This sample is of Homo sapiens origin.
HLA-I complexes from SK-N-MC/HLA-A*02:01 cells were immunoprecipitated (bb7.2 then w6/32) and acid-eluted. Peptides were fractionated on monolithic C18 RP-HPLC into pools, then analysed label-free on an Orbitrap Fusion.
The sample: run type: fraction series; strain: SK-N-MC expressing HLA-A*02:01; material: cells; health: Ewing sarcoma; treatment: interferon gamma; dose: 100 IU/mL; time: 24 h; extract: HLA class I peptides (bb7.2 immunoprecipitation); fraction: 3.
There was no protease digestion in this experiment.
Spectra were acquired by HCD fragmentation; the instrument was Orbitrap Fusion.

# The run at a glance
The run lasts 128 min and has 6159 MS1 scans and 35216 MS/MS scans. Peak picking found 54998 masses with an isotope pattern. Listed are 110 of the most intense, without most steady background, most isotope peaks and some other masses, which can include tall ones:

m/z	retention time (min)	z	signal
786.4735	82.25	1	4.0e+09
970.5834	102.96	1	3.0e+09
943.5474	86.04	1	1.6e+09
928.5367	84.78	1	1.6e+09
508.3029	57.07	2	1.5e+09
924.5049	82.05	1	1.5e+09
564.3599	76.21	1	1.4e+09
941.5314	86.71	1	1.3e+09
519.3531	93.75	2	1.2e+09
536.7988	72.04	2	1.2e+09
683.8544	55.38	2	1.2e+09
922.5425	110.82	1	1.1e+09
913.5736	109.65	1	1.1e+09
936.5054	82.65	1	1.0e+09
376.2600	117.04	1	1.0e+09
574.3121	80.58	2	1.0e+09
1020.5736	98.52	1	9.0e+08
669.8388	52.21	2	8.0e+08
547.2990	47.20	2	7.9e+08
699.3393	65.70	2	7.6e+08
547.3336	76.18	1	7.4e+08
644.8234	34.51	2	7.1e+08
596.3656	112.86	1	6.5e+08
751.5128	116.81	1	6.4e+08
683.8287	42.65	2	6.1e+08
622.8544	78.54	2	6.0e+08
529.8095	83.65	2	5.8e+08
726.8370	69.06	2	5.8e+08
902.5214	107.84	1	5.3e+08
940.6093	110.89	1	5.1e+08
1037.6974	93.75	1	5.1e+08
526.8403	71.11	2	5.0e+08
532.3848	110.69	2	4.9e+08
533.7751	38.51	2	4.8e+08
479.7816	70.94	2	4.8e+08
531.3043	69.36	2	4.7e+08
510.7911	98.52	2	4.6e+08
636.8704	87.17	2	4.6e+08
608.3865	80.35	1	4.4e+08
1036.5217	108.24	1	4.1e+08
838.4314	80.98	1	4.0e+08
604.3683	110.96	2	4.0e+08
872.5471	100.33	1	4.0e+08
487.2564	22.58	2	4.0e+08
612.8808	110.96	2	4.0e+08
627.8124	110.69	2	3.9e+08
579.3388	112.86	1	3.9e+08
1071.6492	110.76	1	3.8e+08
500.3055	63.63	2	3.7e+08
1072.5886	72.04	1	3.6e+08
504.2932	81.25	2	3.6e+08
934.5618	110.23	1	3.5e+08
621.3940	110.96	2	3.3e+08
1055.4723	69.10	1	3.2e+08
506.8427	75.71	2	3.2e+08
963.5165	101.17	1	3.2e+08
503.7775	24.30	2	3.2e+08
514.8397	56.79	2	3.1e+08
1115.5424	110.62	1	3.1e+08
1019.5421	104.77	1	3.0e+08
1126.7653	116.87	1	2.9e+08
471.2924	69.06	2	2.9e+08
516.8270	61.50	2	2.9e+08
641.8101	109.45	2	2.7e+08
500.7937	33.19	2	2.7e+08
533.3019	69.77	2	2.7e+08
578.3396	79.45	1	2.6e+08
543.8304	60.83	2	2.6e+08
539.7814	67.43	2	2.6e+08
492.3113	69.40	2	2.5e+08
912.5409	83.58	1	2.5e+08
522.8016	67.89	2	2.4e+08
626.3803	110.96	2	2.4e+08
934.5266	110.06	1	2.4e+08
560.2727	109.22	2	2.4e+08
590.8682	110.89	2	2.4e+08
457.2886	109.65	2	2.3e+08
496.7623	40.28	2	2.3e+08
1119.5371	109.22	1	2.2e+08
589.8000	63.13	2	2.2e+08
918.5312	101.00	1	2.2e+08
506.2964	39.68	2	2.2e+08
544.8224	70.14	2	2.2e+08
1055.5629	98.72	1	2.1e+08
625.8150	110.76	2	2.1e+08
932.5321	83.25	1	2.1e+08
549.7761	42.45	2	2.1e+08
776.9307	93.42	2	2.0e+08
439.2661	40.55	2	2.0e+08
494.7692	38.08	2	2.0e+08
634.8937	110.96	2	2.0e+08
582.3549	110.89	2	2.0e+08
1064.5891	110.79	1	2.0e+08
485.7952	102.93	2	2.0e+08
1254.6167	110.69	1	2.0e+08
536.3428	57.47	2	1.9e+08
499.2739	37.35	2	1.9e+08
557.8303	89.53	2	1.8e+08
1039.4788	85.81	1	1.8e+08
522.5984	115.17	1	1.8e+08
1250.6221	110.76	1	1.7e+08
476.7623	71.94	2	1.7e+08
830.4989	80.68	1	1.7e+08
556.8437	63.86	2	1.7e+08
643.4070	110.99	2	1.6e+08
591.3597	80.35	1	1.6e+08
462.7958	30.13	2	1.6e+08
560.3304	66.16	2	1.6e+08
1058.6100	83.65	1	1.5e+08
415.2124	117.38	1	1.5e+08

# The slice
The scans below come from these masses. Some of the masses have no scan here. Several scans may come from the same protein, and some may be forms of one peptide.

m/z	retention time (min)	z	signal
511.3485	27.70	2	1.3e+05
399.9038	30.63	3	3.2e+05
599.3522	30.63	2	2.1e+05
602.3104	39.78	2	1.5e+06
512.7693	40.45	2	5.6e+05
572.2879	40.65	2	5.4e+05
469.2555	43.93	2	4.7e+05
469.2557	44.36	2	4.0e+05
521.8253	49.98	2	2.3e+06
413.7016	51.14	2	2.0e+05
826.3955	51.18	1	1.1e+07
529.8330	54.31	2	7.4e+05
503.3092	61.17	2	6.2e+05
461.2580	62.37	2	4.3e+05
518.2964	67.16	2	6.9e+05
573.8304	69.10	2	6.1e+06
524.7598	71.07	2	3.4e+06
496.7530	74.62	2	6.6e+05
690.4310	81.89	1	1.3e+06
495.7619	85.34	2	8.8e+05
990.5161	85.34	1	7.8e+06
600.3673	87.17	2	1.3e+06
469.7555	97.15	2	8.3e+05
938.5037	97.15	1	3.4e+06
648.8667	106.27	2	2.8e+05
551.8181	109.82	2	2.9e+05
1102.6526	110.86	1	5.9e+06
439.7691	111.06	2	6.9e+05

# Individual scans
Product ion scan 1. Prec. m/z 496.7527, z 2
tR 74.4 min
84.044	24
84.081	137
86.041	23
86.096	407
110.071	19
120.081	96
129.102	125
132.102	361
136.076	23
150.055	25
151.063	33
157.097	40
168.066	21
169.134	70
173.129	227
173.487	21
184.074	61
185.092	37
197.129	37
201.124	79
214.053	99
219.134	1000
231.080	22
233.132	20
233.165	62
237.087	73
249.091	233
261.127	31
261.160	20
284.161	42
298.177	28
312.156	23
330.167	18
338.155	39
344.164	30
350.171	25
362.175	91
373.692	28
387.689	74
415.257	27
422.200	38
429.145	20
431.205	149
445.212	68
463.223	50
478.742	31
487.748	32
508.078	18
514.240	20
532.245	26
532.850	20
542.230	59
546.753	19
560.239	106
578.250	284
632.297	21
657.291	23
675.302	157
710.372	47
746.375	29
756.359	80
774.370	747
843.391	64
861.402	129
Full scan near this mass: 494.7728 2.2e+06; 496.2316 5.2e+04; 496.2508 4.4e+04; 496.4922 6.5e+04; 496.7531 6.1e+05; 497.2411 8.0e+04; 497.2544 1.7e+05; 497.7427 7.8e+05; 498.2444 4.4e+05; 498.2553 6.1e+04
Peaks accounted for: y1 +L (132.10), y2 +S (219.13), b3 +TLD (330.17), b5 +CV (532.25), b7 +EI (774.37), b8 +S (861.40), y2-H2O (201.12), b2-H2O (197.13), b3-H2O (312.16), b7-H2O (756.36), b8-H2O (843.39), a7 (746.38), prec-H2O++ (487.75), internal CVEI (445.21), imm E-H2O (84.04), imm L/I (86.10)
Candidates:
#1 TLDCVEISL - 0.80

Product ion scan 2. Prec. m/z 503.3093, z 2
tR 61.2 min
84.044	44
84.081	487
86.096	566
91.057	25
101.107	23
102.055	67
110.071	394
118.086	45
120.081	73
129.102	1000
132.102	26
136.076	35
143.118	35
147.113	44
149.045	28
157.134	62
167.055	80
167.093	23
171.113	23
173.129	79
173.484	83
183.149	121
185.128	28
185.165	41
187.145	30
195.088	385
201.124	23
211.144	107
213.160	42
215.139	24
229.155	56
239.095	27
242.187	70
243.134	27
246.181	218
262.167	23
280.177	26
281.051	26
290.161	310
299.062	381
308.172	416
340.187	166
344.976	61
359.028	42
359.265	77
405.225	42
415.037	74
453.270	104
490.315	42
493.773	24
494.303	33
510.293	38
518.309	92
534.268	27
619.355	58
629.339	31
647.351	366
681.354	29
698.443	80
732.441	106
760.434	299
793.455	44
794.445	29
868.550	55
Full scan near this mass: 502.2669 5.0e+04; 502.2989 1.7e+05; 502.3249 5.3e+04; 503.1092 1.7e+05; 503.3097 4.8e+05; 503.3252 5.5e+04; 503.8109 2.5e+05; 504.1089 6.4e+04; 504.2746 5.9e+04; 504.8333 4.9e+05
Peaks accounted for: y1 +V (118.09), y2 +K (246.18), y3 +I (359.27), y6 +PIE (698.44), y8 +GL (868.55), b2 +HG (195.09), b3 +L (308.17), b4 +P (405.23), b5 +I (518.31), b6 +E (647.35), b7 +I (760.43), y2-NH3 (229.16), b3-H2O (290.16), b6-H2O (629.34), a2 (167.09), a3 (280.18), a5 (490.32), a6 (619.36), a7 (732.44), prec-H2O++ (494.30), internal GL-CO (143.12), internal GL (171.11), internal LP-CO (183.15), internal LP (211.14), internal IE-CO (215.14), internal IK (242.19), internal IE (243.13), internal PIE (340.19), internal LPIE (453.27), imm E-H2O (84.04), imm K-NH3 (84.08), imm L/I (86.10), imm K (101.11), imm E (102.06), imm H (110.07)
Candidates:
#1 HGLPIEIKV - 0.99

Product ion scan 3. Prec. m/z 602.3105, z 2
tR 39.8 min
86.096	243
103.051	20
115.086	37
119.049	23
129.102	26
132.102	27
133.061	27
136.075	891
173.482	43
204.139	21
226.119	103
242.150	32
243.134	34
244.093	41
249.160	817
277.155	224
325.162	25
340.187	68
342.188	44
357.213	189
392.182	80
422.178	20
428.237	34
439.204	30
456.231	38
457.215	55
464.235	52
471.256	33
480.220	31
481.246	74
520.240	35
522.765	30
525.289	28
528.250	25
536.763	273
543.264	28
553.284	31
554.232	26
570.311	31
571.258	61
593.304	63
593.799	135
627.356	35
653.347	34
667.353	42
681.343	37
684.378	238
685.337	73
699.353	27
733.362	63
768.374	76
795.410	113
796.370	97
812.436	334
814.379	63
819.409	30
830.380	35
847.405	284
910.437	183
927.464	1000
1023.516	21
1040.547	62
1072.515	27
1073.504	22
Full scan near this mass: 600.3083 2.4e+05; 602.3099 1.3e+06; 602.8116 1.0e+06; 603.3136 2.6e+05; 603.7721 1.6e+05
Peaks accounted for: y1 +L (132.10), y3 +PQ (357.21), y4 +N (471.26), y5 +R (627.36), y6 +G (684.38), y7 +Q (812.44), y8 +D (927.46), y8++ (464.24), y9 +I (1040.55), b2 +YI (277.16), b3 +D (392.18), b4 +Q (520.24), b6 +GR (733.36), b7 +N (847.41), b9 +PQ (1072.52), b9++ (536.76), y2-H2O (242.15), y2-NH3 (243.13), y3-NH3 (340.19), y6-NH3 (667.35), y7-NH3 (795.41), y8-NH3 (910.44), y9-NH3 (1023.52), b7-NH3 (830.38), b9-NH3++ (528.25), a2 (249.16), a7 (819.41), prec-H2O++ (593.30), prec-NH3++ (593.80), internal PQ (226.12), internal DQ (244.09), internal QGR (342.19), internal QGRN (456.23), internal DQGR (457.22), imm L/I (86.10), imm Y (136.08)
Candidates:
#1 YIDQGRNPQL - 0.99

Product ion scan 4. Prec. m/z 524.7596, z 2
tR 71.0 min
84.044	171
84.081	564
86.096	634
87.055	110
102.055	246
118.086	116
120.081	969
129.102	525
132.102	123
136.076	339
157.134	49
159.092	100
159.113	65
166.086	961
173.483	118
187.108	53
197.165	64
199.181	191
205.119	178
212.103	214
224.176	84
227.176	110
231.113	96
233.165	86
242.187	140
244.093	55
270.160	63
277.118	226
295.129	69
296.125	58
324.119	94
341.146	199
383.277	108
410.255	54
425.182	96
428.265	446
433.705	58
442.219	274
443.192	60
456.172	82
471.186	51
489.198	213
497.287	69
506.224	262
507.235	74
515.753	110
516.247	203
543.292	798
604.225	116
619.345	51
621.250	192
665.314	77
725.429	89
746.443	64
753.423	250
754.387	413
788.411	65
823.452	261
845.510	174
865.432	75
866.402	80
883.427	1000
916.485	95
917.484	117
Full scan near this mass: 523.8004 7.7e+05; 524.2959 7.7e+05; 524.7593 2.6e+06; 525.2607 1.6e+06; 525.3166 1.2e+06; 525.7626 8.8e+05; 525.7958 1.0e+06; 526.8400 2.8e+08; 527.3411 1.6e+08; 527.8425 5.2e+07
Peaks accounted for: y1 +F (166.09), y2 +E (295.13), y4 +PN (506.22), y5 +D (621.25), b2 +KL (242.19), b3 +W (428.27), b4 +D (543.29), b6 +PN (754.39), b7 +E (883.43), b7++ (442.22), y2-H2O (277.12), y4-NH3 (489.20), y5-NH3 (604.23), b2-H2O (224.18), b3-H2O (410.26), b7-NH3 (866.40), b7-NH3++ (433.71), prec-H2O++ (515.75), prec-NH3++ (516.25), internal PN (212.10), internal NE (244.09), internal PNE (341.15), internal DPNE (456.17), imm E-H2O (84.04), imm K-NH3 (84.08), imm L/I (86.10), imm N (87.06), imm E (102.06), imm F (120.08), imm W (159.09)
Candidates:
#1 KLWDPNEF - 0.99
Another precursor seems to contribute: RLLPGSEYL (2+), giving y1 (132.10), b3 (383.28), y6 (665.31), b7 (753.42), b8 (916.49)

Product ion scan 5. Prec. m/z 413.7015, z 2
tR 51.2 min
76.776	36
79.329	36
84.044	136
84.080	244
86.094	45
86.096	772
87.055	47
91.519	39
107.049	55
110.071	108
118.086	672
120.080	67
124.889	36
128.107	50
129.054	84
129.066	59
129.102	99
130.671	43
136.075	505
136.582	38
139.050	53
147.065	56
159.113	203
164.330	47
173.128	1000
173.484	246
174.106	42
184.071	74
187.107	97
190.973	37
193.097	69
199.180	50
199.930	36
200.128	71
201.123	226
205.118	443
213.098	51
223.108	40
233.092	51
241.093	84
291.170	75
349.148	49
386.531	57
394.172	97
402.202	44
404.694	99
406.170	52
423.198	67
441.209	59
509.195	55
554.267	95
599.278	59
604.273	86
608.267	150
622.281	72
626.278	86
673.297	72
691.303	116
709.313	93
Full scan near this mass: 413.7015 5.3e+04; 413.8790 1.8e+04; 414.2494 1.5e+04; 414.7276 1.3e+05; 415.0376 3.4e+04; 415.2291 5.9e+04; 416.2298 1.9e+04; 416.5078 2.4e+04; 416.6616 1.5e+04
Peaks accounted for: y1 +V (118.09), y2 +S (205.12), y7 (626.28), b2 +SL (201.12), b5 +GGS (402.20), b7 +GY (622.28), b8 +S (709.31), y2-H2O (187.11), y7-H2O (608.27), b6-H2O (441.21), b7-H2O (604.27), b8-H2O (691.30), a2 (173.13), prec-H2O++ (404.69), imm L/I (86.10), imm Y (136.08)
Candidates:
#1 SLGGSGYSV - 0.99

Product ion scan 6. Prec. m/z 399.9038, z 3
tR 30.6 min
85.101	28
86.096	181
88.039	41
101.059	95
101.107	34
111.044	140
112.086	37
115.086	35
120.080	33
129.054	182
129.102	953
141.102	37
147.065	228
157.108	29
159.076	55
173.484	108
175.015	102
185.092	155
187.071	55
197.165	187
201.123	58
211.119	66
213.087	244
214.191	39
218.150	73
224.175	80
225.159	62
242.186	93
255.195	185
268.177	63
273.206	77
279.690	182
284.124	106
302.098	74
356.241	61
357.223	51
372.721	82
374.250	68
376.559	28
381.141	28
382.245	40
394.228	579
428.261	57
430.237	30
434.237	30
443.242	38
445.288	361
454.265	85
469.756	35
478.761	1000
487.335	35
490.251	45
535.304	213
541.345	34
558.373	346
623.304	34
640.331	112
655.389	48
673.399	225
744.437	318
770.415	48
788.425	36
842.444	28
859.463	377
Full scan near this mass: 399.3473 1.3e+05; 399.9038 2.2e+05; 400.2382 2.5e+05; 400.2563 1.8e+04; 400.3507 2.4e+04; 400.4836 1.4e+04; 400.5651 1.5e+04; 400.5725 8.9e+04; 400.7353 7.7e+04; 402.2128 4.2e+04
Peaks accounted for: y2 +KA (218.15), y3 +R (374.25), y4 +A (445.29), y5 +L (558.37), y5++ (279.69), y6 +D (673.40), y7 +A (744.44), y7++ (372.72), y8 +D (859.46), y8++ (430.24), y9++ +P (478.76), y10++ +L (535.30), b2 +KL (242.19), b4 +PD (454.27), b6 +AD (640.33), y2-NH3 (201.12), y3-H2O (356.24), y3-NH3 (357.22), y4-NH3 (428.26), y5-NH3 (541.35), y6-H2O (655.39), y8-NH3 (842.44), y9-H2O++ (469.76), b2-H2O (224.18), b2-NH3 (225.16), b6-NH3 (623.30), a1 (101.11), a2 (214.19), prec-NH3+++ (394.23), internal DA-CO (159.08), internal PD-CO (185.09), internal DA (187.07), internal PD (213.09), internal PDA (284.12), internal DAD (302.10), imm L/I (86.10), imm D (88.04), imm R-NH3 (112.09)
Candidates:
#1 KLPDADLARKA - 0.99

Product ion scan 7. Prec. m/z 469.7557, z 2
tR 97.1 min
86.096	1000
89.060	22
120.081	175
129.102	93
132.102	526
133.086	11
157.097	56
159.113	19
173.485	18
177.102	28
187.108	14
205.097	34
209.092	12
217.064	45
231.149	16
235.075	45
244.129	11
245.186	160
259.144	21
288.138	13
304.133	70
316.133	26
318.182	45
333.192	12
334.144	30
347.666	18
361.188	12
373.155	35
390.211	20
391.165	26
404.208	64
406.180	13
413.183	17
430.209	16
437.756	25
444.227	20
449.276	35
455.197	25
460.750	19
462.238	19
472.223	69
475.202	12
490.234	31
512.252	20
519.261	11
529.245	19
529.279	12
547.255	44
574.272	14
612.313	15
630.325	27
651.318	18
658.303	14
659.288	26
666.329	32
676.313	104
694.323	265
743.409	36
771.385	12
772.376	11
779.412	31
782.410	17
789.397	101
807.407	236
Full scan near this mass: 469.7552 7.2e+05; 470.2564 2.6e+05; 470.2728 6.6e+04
Peaks accounted for: y1 +L (132.10), y2 +L (245.19), y4 +GF (449.28), y7 +M(ox)SV (782.41), b2 +GV (157.10), b3 +M(ox) (304.13), b4 +S (391.17), b5 +V (490.23), b6 +G (547.26), b7 +F (694.32), b8 +L (807.41), b4-H2O (373.16), b5-H2O (472.22), b6-H2O (529.25), b7-CH4SO (630.33), b7-H2O (676.31), b8-CH4SO (743.41), b8-H2O (789.40), a2 (129.10), a5 (462.24), a6 (519.26), a7 (666.33), a8 (779.41), prec-CH4SO++ (437.76), prec-H2O++ (460.75), internal SV-CO (159.11), internal GF-CO (177.10), internal SV (187.11), internal GF (205.10), internal M(ox)S-H2O (217.06), internal M(ox)S (235.08), internal SVG (244.13), internal VM(ox)S-H2O (316.13), internal GFL (318.18), internal VM(ox)S (334.14), imm L/I (86.10), imm F (120.08)
Candidates:
#1 GVM(ox)SVGFLL - 0.85
#2 DKM(ox)VGFII - 0.15
The evidence is split between these peptides.

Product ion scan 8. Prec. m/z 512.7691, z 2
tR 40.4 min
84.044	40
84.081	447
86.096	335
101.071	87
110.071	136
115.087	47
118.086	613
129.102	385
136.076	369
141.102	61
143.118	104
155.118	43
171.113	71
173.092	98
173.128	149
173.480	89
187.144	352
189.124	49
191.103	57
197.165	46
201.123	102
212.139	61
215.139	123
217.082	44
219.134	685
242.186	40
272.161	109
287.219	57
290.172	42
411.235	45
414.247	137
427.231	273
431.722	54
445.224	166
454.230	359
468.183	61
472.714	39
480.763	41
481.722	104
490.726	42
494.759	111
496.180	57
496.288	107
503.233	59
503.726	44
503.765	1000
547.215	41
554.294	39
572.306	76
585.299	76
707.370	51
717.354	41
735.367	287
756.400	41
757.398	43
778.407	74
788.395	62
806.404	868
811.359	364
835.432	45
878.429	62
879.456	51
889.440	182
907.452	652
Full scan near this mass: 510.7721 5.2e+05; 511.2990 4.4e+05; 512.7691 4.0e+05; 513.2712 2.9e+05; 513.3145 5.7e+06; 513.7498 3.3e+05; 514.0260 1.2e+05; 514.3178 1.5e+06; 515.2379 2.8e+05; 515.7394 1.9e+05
Peaks accounted for: y1 +V (118.09), y2 +T (219.13), y3 +A (290.17), b2 +KL (242.19), b6 (572.31), b7 +Y (735.37), b8 +A (806.40), b9 +T (907.45), b9++ (454.23), y2-H2O (201.12), y3-H2O (272.16), y9-H2O (878.43), b6-H2O (554.29), b7-H2O (717.35), b8-H2O (788.40), b9-H2O (889.44), b9-H2O++ (445.22), a7 (707.37), a8 (778.41), a9 (879.46), prec-H2O++ (503.77), internal LG-CO (143.12), internal LG (171.11), internal AT (173.09), imm E-H2O (84.04), imm K-NH3 (84.08), imm L/I (86.10), imm Y (136.08)
Candidates:
#1 KLGEGSYATV - 0.99

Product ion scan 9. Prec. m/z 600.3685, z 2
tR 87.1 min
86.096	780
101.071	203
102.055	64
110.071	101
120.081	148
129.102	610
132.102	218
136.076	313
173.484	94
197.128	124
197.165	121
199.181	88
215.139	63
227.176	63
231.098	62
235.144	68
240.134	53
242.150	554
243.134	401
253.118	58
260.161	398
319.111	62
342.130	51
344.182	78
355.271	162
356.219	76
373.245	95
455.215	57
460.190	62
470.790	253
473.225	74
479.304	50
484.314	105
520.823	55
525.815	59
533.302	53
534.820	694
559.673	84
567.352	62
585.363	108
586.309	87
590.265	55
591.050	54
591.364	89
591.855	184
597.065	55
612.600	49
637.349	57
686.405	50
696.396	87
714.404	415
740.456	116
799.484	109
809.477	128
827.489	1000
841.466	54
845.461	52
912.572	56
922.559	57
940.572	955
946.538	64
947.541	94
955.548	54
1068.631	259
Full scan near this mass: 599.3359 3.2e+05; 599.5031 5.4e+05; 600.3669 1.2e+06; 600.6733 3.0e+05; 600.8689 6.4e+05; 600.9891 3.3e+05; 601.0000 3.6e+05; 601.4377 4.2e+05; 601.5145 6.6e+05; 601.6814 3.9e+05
Peaks accounted for: y1 +L (132.10), y2 +Q (260.16), y3 +L (373.25), y7 (845.46), b3 +KLI (355.27), b4 +E (484.31), b5 +T (585.36), b6 +E (714.40), b7 +L (827.49), b8 +L (940.57), b8++ (470.79), b9 +Q (1068.63), b9++ (534.82), y2-H2O (242.15), y2-NH3 (243.13), y3-NH3 (356.22), b5-H2O (567.35), b6-H2O (696.40), b7-H2O (809.48), b8-H2O (922.56), b9-H2O++ (525.82), a6 (686.41), a8 (912.57), prec-H2O++ (591.36), prec-NH3++ (591.86), internal LI-CO (199.18), internal LI (227.18), internal ET (231.10), internal IET (344.18), internal IETE (473.23), imm L/I (86.10), imm Q (101.07), imm E (102.06)
Candidates:
#1 KLIETELLQL - 0.99

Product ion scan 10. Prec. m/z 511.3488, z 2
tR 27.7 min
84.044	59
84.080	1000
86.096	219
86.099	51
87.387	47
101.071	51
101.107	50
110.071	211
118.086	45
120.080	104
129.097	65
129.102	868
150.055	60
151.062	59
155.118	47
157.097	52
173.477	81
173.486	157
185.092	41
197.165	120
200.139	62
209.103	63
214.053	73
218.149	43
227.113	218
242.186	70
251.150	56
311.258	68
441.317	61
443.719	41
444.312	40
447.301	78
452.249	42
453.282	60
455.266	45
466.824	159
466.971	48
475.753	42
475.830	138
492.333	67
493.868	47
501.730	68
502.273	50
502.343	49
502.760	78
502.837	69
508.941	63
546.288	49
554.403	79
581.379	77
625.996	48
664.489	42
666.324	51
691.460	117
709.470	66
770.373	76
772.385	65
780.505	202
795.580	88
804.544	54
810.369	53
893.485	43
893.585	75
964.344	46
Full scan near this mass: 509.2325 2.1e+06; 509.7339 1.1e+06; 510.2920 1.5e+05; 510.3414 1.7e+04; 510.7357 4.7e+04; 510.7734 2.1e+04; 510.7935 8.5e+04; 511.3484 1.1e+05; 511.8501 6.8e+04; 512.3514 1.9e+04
Peaks accounted for: y2 +HA (227.11), y4 +IL (453.28), y5 +K (581.38), y6 +K (709.47), y7 +A (780.51), y8 +L (893.59), y8++ (447.30), b2 +KL (242.19), b4 +AK (441.32), b7 +KIL (795.58), b8++ +H (466.82), y2-H2O (209.10), b6-H2O (664.49), a1 (101.11), prec-H2O++ (502.34), prec-NH3++ (502.84), imm K-NH3 (84.08), imm L/I (86.10), imm H (110.07)
Candidates:
#1 KLAKKILHA - 0.99

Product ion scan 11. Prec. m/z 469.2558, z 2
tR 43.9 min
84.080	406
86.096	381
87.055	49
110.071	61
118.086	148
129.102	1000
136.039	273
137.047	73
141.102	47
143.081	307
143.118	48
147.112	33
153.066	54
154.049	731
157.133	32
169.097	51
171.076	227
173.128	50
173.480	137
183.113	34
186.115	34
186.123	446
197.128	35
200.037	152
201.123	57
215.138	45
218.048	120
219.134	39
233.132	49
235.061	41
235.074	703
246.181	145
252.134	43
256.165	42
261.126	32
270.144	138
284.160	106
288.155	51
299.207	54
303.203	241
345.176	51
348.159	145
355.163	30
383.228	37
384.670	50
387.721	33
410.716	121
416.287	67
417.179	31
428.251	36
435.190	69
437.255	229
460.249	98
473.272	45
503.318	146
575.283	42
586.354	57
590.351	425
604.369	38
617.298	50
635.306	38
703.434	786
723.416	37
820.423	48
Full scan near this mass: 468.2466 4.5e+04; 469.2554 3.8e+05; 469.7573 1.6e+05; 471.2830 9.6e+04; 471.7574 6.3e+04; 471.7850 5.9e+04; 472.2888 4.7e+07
Peaks accounted for: y1 +V (118.09), y2 +K (246.18), y3 +G (303.20), y4 +L (416.29), y5 +S (503.32), y6 +S (590.35), y7 +L (703.43), b2 +SM(ox) (235.07), b3 +L (348.16), b4 +S (435.19), b6 +SL (635.31), b8 +GK (820.42), b8++ (410.72), b2-CH4SO (171.08), b3-CH4SO (284.16), b4-H2O (417.18), b6-H2O (617.30), prec-CH4SO++ (437.26), prec-H2O++ (460.25), internal LSS-H2O (270.14), internal LSS (288.16), internal LGK (299.21), internal SSLG (345.18), imm K-NH3 (84.08), imm L/I (86.10)
Candidates:
#1 SM(ox)LSSLGKV - 0.99

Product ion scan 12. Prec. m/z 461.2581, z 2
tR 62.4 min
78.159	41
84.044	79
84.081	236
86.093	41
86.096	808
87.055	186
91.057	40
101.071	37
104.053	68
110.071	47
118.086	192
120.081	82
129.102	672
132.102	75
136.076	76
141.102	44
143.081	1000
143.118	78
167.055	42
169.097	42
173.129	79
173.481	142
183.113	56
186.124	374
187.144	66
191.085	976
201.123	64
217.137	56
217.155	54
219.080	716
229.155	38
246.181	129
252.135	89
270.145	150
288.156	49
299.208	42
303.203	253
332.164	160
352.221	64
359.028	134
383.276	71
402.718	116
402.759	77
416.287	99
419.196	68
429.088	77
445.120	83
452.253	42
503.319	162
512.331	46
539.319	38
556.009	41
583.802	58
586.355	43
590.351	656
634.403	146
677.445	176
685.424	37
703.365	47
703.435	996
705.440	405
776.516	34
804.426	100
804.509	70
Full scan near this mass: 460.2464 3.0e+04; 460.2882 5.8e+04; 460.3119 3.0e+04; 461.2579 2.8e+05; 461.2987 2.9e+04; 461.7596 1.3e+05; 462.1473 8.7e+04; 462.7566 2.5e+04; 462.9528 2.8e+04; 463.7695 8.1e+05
Against scan 11, the neutral mass is about 16.00 Da lighter. Shared peaks include that scan's y1, y2, y3, y4, y5, y6 and y7. Shifted by that mass, divided by the ion's charge: scan 11's b2 to 219.08, b3 to 332.16, b4 to 419.20, b8 to 804.43, b8++ to 402.72.
Peaks accounted for: y1 +V (118.09), y2 +K (246.18), y3 +G (303.20), y4 +L (416.29), y5 +S (503.32), y6 +S (590.35), y7 +L (703.44), y7++ (352.22), b2 +SM (219.08), b3 +L (332.16), b4 +S (419.20), b8 (804.43), b8++ (402.72), y2-NH3 (229.16), y7-H2O (685.42), a2 (191.09), prec-H2O++ (452.25), internal LS-CO (173.13), internal LS-H2O (183.11), internal GK (186.12), internal LS (201.12), internal LSS-H2O (270.15), internal LSS (288.16), internal LGK (299.21), imm K-NH3 (84.08), imm L/I (86.10), imm M (104.05)
Candidates:
#1 SMLSSLGKV - 0.99

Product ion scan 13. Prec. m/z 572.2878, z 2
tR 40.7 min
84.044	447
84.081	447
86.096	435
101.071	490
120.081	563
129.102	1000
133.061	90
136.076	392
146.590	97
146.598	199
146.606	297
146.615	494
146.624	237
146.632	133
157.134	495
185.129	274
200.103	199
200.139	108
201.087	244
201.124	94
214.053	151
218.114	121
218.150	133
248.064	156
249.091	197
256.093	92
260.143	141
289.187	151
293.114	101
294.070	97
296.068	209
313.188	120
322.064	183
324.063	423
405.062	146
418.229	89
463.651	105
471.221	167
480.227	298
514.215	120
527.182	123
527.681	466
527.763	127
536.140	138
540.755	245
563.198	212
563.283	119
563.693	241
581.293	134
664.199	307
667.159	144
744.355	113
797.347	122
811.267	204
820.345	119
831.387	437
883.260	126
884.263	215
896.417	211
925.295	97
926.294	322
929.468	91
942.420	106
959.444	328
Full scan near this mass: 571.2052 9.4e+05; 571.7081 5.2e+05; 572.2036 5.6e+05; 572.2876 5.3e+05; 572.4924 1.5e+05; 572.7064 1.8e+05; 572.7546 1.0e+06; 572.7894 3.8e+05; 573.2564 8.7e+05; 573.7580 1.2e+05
Peaks accounted for: y2 +KA (218.15), y3 +A (289.19), y4 +E (418.23), y5 +Y (581.29), y6 +Y (744.36), y7 +S (831.39), y8 +Q (959.44), y8++ (480.23), b2 +AL (185.13), b3 +Q (313.19), b5 +SY (563.28), b9++ (527.76), y2-H2O (200.14), y2-NH3 (201.12), y8-NH3 (942.42), y8-H2O++ (471.22), a2 (157.13), imm E-H2O (84.04), imm K-NH3 (84.08), imm L/I (86.10), imm Q (101.07), imm Y (136.08)
Candidates:
#1 ALQSYYEAKA - 0.99

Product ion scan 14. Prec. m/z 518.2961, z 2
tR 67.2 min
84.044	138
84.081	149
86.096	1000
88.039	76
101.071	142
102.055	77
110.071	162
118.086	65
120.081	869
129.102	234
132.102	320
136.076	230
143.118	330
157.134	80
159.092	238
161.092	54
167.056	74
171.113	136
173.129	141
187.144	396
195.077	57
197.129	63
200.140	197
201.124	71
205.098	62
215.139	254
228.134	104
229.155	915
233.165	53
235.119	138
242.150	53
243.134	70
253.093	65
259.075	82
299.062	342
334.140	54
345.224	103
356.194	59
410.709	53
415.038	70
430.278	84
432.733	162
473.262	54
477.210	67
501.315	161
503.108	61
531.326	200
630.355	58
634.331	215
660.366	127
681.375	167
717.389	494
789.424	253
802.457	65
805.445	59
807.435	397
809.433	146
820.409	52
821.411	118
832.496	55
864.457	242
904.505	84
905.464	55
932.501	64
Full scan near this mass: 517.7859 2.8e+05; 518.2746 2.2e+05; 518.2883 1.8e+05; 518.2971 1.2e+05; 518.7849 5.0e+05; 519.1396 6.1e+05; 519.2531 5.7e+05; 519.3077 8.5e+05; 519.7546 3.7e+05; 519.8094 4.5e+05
Peaks accounted for: y1 +L (132.10), y2 +P (229.16), b2 +QL (242.15), b7 (807.44), b4-NH3 (477.21), b7-H2O (789.42), a1 (101.07), imm Q-NH3 (84.04), imm L/I (86.10), imm D (88.04), imm H (110.07)
Candidates:
#1 QLHDITVPL - 0.90
Another precursor seems to contribute: NLQPHIVCI (2+), giving b2 (228.13), b3 (356.19), y6 (681.38), b7 (802.46), y7 (809.43), b8 (905.46)

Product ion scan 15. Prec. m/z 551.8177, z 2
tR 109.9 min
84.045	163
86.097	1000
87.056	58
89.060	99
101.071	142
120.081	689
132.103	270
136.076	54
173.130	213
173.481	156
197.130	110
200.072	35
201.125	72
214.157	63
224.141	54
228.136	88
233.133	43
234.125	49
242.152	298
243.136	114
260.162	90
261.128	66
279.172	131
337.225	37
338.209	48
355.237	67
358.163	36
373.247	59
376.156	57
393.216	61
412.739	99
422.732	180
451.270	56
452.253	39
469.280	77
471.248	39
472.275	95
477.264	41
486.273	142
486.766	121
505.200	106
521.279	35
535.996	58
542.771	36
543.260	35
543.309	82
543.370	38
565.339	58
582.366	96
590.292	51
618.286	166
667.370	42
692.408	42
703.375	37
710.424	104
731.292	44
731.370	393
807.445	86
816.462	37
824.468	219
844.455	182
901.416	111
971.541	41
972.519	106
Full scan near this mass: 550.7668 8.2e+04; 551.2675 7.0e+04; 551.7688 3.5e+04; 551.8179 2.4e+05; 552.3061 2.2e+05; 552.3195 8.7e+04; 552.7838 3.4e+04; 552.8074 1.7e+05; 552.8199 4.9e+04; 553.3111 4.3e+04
Peaks accounted for: y1 +L (132.10), y2 +F (279.17), y3 +N (393.22), y4 +Q (521.28), b2 +QL (242.15), b3 +I (355.24), b4 +N (469.28), b5 +L (582.37), b6 +Q (710.42), b7 +N (824.47), b8 +F (971.54), y7-NH3 (844.46), b2-H2O (224.14), b3-H2O (337.23), b3-NH3 (338.21), b4-H2O (451.27), b4-NH3 (452.25), b5-NH3 (565.34), b6-H2O (692.41), b7-NH3 (807.45), a1 (101.07), a2 (214.16), prec-NH3++ (543.31), internal IN (228.14), imm Q-NH3 (84.05), imm L/I (86.10), imm N (87.06), imm F (120.08)
Candidates:
#1 QLINLQNFL - 0.99

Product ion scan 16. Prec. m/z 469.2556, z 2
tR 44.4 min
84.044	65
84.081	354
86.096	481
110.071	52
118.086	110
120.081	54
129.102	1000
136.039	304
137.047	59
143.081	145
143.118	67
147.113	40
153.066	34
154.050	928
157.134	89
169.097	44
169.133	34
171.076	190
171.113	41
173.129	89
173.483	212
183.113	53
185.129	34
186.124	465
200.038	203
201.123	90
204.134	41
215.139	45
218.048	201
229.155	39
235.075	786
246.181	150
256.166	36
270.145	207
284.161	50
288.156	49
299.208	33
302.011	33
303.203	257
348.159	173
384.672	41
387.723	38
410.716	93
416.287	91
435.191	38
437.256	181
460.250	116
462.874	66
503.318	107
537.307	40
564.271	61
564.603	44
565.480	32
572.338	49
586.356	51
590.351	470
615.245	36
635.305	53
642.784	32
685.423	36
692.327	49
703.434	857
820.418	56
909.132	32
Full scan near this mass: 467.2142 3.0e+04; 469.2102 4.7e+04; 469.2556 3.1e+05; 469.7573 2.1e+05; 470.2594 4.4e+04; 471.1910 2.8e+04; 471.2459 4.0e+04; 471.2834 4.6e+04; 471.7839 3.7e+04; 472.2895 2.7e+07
The same precursor as scan 11 and at about the same time. Recurring here: that scan's b8++, y1, y2, y3, y4, y5, y6 and y7.
Peaks accounted for: y1 +V (118.09), y2 +K (246.18), y3 +G (303.20), y4 +L (416.29), y5 +S (503.32), y6 +S (590.35), y7 +L (703.43), b2 +SM(ox) (235.08), b3 +L (348.16), b4 +S (435.19), b6 +SL (635.31), b7 +G (692.33), b8 +K (820.42), b8++ (410.72), y2-NH3 (229.16), y6-H2O (572.34), y7-H2O (685.42), b2-CH4SO (171.08), b3-CH4SO (284.16), prec-CH4SO++ (437.26), prec-H2O++ (460.25), internal LG-CO (143.12), internal LG (171.11), internal LS-CO (173.13), internal LS-H2O (183.11), internal GK (186.12), internal LS (201.12), internal LSS-H2O (270.15), internal LSS (288.16), internal LGK (299.21), imm K-NH3 (84.08), imm L/I (86.10)
Candidates:
#1 SM(ox)LSSLGKV - 0.99

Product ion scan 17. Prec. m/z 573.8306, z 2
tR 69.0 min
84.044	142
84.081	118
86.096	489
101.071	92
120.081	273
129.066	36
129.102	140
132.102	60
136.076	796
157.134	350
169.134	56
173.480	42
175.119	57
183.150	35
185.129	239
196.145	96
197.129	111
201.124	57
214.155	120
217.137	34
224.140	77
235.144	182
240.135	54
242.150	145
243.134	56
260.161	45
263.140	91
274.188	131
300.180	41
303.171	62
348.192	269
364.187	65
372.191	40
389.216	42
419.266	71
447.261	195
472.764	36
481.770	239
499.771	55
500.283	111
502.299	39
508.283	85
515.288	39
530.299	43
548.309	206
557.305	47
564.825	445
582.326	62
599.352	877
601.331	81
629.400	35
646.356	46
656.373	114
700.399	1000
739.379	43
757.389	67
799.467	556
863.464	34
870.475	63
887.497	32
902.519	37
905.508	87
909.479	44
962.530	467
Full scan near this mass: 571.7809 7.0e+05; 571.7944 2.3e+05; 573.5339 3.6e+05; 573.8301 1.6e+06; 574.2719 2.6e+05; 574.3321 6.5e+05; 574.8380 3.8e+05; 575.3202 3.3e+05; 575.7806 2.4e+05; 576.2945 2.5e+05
Peaks accounted for: y2 +RV (274.19), y3 +D (389.22), y4 +L (502.30), y5 +P (599.35), y5++ (300.18), y6 +T (700.40), y7 +V (799.47), y8 +Y (962.53), y8++ (481.77), b2 +AL (185.13), b3 +Y (348.19), b4 +V (447.26), b5 +T (548.31), b9++ (515.29), y3-NH3 (372.19), y5-NH3 (582.33), y8-H2O++ (472.76), b5-H2O (530.30), a2 (157.13), a4 (419.27), prec-H2O++ (564.83), internal VT (201.12), internal YV-CO (235.14), internal YV (263.14), internal YVT (364.19), imm L/I (86.10), imm Y (136.08)
Candidates:
#1 ALYVTPLDRV - 0.99

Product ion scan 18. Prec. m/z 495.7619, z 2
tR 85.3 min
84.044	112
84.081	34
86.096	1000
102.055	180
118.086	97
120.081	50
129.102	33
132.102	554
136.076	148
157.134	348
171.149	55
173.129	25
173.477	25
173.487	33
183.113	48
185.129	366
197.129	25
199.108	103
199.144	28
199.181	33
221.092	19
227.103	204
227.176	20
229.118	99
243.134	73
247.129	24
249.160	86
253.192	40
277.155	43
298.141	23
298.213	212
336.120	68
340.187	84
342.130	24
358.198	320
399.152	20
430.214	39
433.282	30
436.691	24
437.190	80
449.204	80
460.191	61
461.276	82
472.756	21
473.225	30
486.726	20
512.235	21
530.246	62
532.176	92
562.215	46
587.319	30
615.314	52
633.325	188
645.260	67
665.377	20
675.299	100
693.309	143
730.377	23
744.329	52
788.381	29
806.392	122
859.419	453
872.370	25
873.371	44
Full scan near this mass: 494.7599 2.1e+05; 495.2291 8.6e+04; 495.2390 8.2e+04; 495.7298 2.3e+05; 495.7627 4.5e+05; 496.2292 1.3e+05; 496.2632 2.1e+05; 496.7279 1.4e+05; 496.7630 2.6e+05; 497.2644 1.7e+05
Peaks accounted for: y1 +L (132.10), y3 +PE (358.20), y4 +D (473.23), y5 +G (530.25), y6 +Y (693.31), y7 +L (806.39), b2 +AL (185.13), b3 +L (298.21), b4 +Y (461.28), b6 +GD (633.33), b7 +P (730.38), b8 +E (859.42), y2-H2O (243.13), y3-H2O (340.19), y5-H2O (512.24), y6-H2O (675.30), y7-H2O (788.38), b6-H2O (615.31), a2 (157.13), a4 (433.28), internal PE-CO (199.11), internal LL-CO (199.18), internal YG (221.09), internal PE (227.10), internal LL (227.18), internal LY-CO (249.16), internal LY (277.16), internal YGD (336.12), internal DPE (342.13), internal GDPE (399.15), internal LYGD (449.20), imm E-H2O (84.04), imm L/I (86.10), imm E (102.06), imm Y (136.08)
Candidates:
#1 ALLYGDPEL - 0.99

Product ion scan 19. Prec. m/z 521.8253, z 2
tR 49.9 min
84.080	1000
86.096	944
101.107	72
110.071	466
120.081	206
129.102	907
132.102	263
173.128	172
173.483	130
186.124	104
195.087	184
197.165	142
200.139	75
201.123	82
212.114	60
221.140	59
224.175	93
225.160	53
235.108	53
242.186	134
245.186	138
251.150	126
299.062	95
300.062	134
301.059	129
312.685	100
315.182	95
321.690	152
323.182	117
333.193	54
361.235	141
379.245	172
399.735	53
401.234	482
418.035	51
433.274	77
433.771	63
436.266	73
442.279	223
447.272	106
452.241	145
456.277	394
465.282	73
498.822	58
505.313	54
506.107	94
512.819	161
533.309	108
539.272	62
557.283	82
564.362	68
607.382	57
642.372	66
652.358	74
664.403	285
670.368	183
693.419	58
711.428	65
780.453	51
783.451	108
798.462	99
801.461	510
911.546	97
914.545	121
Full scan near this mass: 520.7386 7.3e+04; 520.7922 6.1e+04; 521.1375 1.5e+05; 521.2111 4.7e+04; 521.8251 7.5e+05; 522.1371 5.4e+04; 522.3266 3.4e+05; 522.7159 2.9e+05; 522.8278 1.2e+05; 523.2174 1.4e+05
Peaks accounted for: y1 +I (132.10), y2 +L (245.19), y5 +KFS (607.38), y6 +G (664.40), y7 +H (801.46), y7++ (401.23), y8 +L (914.55), b2 +KL (242.19), b3 +H (379.25), b4 +G (436.27), b5 +K (564.36), b6 +F (711.43), b7 +S (798.46), b7++ (399.74), b8 +L (911.55), b8++ (456.28), y7-H2O (783.45), b2-H2O (224.18), b2-NH3 (225.16), b3-H2O (361.24), b6-H2O (693.42), b7-H2O (780.45), b8-H2O++ (447.27), a1 (101.11), prec-H2O++ (512.82), internal SL-CO (173.13), internal GK (186.12), internal HG (195.09), internal SL (201.12), internal FS (235.11), internal LH (251.15), internal HGK (323.18), internal GKF (333.19), imm K-NH3 (84.08), imm L/I (86.10), imm H (110.07), imm F (120.08)
Candidates:
#1 KLHGKFSLI - 0.99

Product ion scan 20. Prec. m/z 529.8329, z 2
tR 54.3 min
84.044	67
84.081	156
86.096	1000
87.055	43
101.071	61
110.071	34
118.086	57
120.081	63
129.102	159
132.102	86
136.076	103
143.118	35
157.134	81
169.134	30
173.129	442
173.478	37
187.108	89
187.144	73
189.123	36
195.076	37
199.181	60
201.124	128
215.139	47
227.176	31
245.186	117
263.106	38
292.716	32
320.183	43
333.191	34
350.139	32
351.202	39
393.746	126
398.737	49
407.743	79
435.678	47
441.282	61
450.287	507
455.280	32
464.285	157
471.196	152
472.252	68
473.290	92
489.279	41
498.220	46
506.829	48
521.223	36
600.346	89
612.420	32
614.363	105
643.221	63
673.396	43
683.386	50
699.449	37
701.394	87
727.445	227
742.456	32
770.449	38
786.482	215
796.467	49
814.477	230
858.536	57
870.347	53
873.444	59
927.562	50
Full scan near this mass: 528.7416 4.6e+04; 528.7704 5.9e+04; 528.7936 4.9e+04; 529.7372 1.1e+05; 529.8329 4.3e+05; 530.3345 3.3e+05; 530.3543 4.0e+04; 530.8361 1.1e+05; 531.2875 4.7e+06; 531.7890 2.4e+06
Peaks accounted for: y1 +L (132.10), y2 +L (245.19), y7 (858.54), b2 +SL (201.12), b4 +DR (472.25), b5 +K (600.35), b6 +T (701.39), b6++ (351.20), b7 +L (814.48), b7++ (407.74), b8 +L (927.56), b8++ (464.29), y2-H2O (227.18), b6-H2O (683.39), b7-H2O (796.47), b7-H2O++ (398.74), b8-H2O++ (455.28), a2 (173.13), a6 (673.40), a7 (786.48), internal TL-CO (187.14), internal TL (215.14), imm K-NH3 (84.08), imm L/I (86.10)
Candidates:
#1 SLDRKTLLL - 0.99

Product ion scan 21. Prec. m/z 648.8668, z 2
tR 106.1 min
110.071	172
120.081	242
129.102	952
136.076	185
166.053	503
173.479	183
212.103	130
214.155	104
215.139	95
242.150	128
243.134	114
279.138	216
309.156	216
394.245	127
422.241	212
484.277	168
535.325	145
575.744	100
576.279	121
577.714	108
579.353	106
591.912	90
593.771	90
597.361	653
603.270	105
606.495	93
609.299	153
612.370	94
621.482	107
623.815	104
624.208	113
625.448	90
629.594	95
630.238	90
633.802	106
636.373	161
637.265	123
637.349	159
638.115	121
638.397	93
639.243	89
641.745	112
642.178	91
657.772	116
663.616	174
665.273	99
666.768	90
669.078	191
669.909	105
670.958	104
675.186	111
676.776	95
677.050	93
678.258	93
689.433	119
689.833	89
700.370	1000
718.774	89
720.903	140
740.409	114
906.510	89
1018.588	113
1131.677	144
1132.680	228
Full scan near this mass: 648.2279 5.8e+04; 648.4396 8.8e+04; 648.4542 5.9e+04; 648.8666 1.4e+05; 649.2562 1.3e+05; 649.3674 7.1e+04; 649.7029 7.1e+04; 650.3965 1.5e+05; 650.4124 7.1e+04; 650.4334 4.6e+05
Peaks accounted for: y1 +M(ox) (166.05), y2 +L (279.14), y6 (700.37), b2 +QL (242.15), b4 +LE (484.28), b5 +L (597.36), b9 (1018.59), b10 +L (1131.68), y2-CH4SO (215.14), y6-CH4SO (636.37), b5-H2O (579.35), a2 (214.16), internal PPN (309.16), internal LPPN (422.24), internal PPNLL (535.33)
Candidates:
#1 QLLELPPNLLM(ox) - 0.95

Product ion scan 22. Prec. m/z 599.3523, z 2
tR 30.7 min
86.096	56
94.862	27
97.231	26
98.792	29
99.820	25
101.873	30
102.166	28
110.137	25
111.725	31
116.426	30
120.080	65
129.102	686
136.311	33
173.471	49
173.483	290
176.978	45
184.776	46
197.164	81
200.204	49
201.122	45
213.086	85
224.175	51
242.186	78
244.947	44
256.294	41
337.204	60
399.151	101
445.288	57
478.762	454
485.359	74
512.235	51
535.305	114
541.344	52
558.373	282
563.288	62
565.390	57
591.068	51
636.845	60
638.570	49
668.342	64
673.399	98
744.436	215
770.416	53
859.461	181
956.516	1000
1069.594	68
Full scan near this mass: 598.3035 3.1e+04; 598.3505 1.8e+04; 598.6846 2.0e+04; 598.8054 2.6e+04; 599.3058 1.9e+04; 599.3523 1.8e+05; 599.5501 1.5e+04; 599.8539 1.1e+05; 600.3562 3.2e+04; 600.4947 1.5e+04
The same neutral mass as scan 6, in a different charge state and at about the same time. Recurring here: scan 6's b2, y4, y5, y6, y7, y8, y9++ and y10++.
Peaks accounted for: y4 (445.29), y5 +L (558.37), y6 +D (673.40), y6++ (337.20), y7 +A (744.44), y8 +D (859.46), y9 +P (956.52), y9++ (478.76), y10 +L (1069.59), y10++ (535.31), b2 +KL (242.19), y2-NH3 (201.12), y5-NH3 (541.34), b2-H2O (224.18), internal PD (213.09), internal PDAD (399.15), internal PDADL (512.24), imm L/I (86.10)
Candidates:
#1 KLPDADLARKA - 0.99

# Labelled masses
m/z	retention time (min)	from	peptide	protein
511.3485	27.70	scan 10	KLAKKILHA	BRD9
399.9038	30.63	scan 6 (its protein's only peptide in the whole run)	KLPDADLARKA	NCOA7 (rests on one peptide)
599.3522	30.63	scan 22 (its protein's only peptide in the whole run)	KLPDADLARKA	NCOA7 (rests on one peptide)
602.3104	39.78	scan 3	YIDQGRNPQL	MED10
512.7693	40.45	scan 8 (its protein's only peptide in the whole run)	KLGEGSYATV	CDK14 (or a close relative) (rests on one peptide)
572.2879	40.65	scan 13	ALQSYYEAKA	UTP14C (or a close relative)
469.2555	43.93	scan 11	SM(ox)LSSLGKV	BRD9
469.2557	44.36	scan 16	SM(ox)LSSLGKV	BRD9
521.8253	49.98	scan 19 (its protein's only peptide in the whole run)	KLHGKFSLI	KIF2A (rests on one peptide)
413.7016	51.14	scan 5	SLGGSGYSV	EFR3A
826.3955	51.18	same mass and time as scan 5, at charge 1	SLGGSGYSV	EFR3A
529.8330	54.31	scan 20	SLDRKTLLL	PHLPP1
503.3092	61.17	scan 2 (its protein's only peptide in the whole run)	HGLPIEIKV	IARS2 (rests on one peptide)
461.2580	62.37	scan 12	SMLSSLGKV	BRD9
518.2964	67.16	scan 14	QLHDITVPL	MED10
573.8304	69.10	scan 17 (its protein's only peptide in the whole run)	ALYVTPLDRV	CGGBP1 (rests on one peptide)
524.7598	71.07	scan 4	KLWDPNEF	EFR3A
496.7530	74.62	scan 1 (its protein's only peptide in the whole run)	TLDCVEISL (uncertain)	PIF1, if the peptide is right (rests on one peptide)
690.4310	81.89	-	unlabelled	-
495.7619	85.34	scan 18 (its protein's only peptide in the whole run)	ALLYGDPEL	EMILIN1 (rests on one peptide)
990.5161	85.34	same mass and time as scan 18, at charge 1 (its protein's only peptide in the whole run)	ALLYGDPEL	EMILIN1 (rests on one peptide)
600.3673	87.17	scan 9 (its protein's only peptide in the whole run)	KLIETELLQL	LRSAM1 (rests on one peptide)
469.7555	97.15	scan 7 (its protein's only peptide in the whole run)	GVM(ox)SVGFLL	NUBP1 (rests on one peptide)
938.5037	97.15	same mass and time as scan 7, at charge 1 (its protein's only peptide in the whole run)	GVM(ox)SVGFLL	NUBP1 (rests on one peptide)
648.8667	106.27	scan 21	QLLELPPNLLM(ox)	PHLPP1
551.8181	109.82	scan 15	QLINLQNFL	UTP14C
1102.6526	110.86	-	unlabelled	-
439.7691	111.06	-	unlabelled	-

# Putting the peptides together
- Scans 3 and 14: 2 peptides of Mediator of RNA polymerase II transcription subunit 10 (MED10, Q9BTT4). These scans cover residues 57-65 and 70-79 of its 135 residues.
- Scans 4 and 5: 2 peptides of Protein EFR3 homolog A (EFR3A, Q14156). These scans cover residues 265-272 and 668-676 of its 821 residues.
- Scans 10, 11, 12 and 16: 2 peptides of Bromodomain-containing protein 9 (BRD9, Q9H8M2). These scans cover residues 224-232 and 503-511 of its 597 residues.
- Scans 13 and 15: 2 peptides of U3 small nucleolar RNA-associated protein 14 homolog C (UTP14C, Q5TAP6). These scans cover residues 231-240 and 555-563 of its 766 residues. 1 of the peptides could also come from a close relative.
- Scans 20 and 21: 2 peptides of PH domain leucine-rich repeat-containing protein phosphatase 1 (PHLPP1, O60346). These scans cover residues 171-179 and 973-983 of its 1717 residues.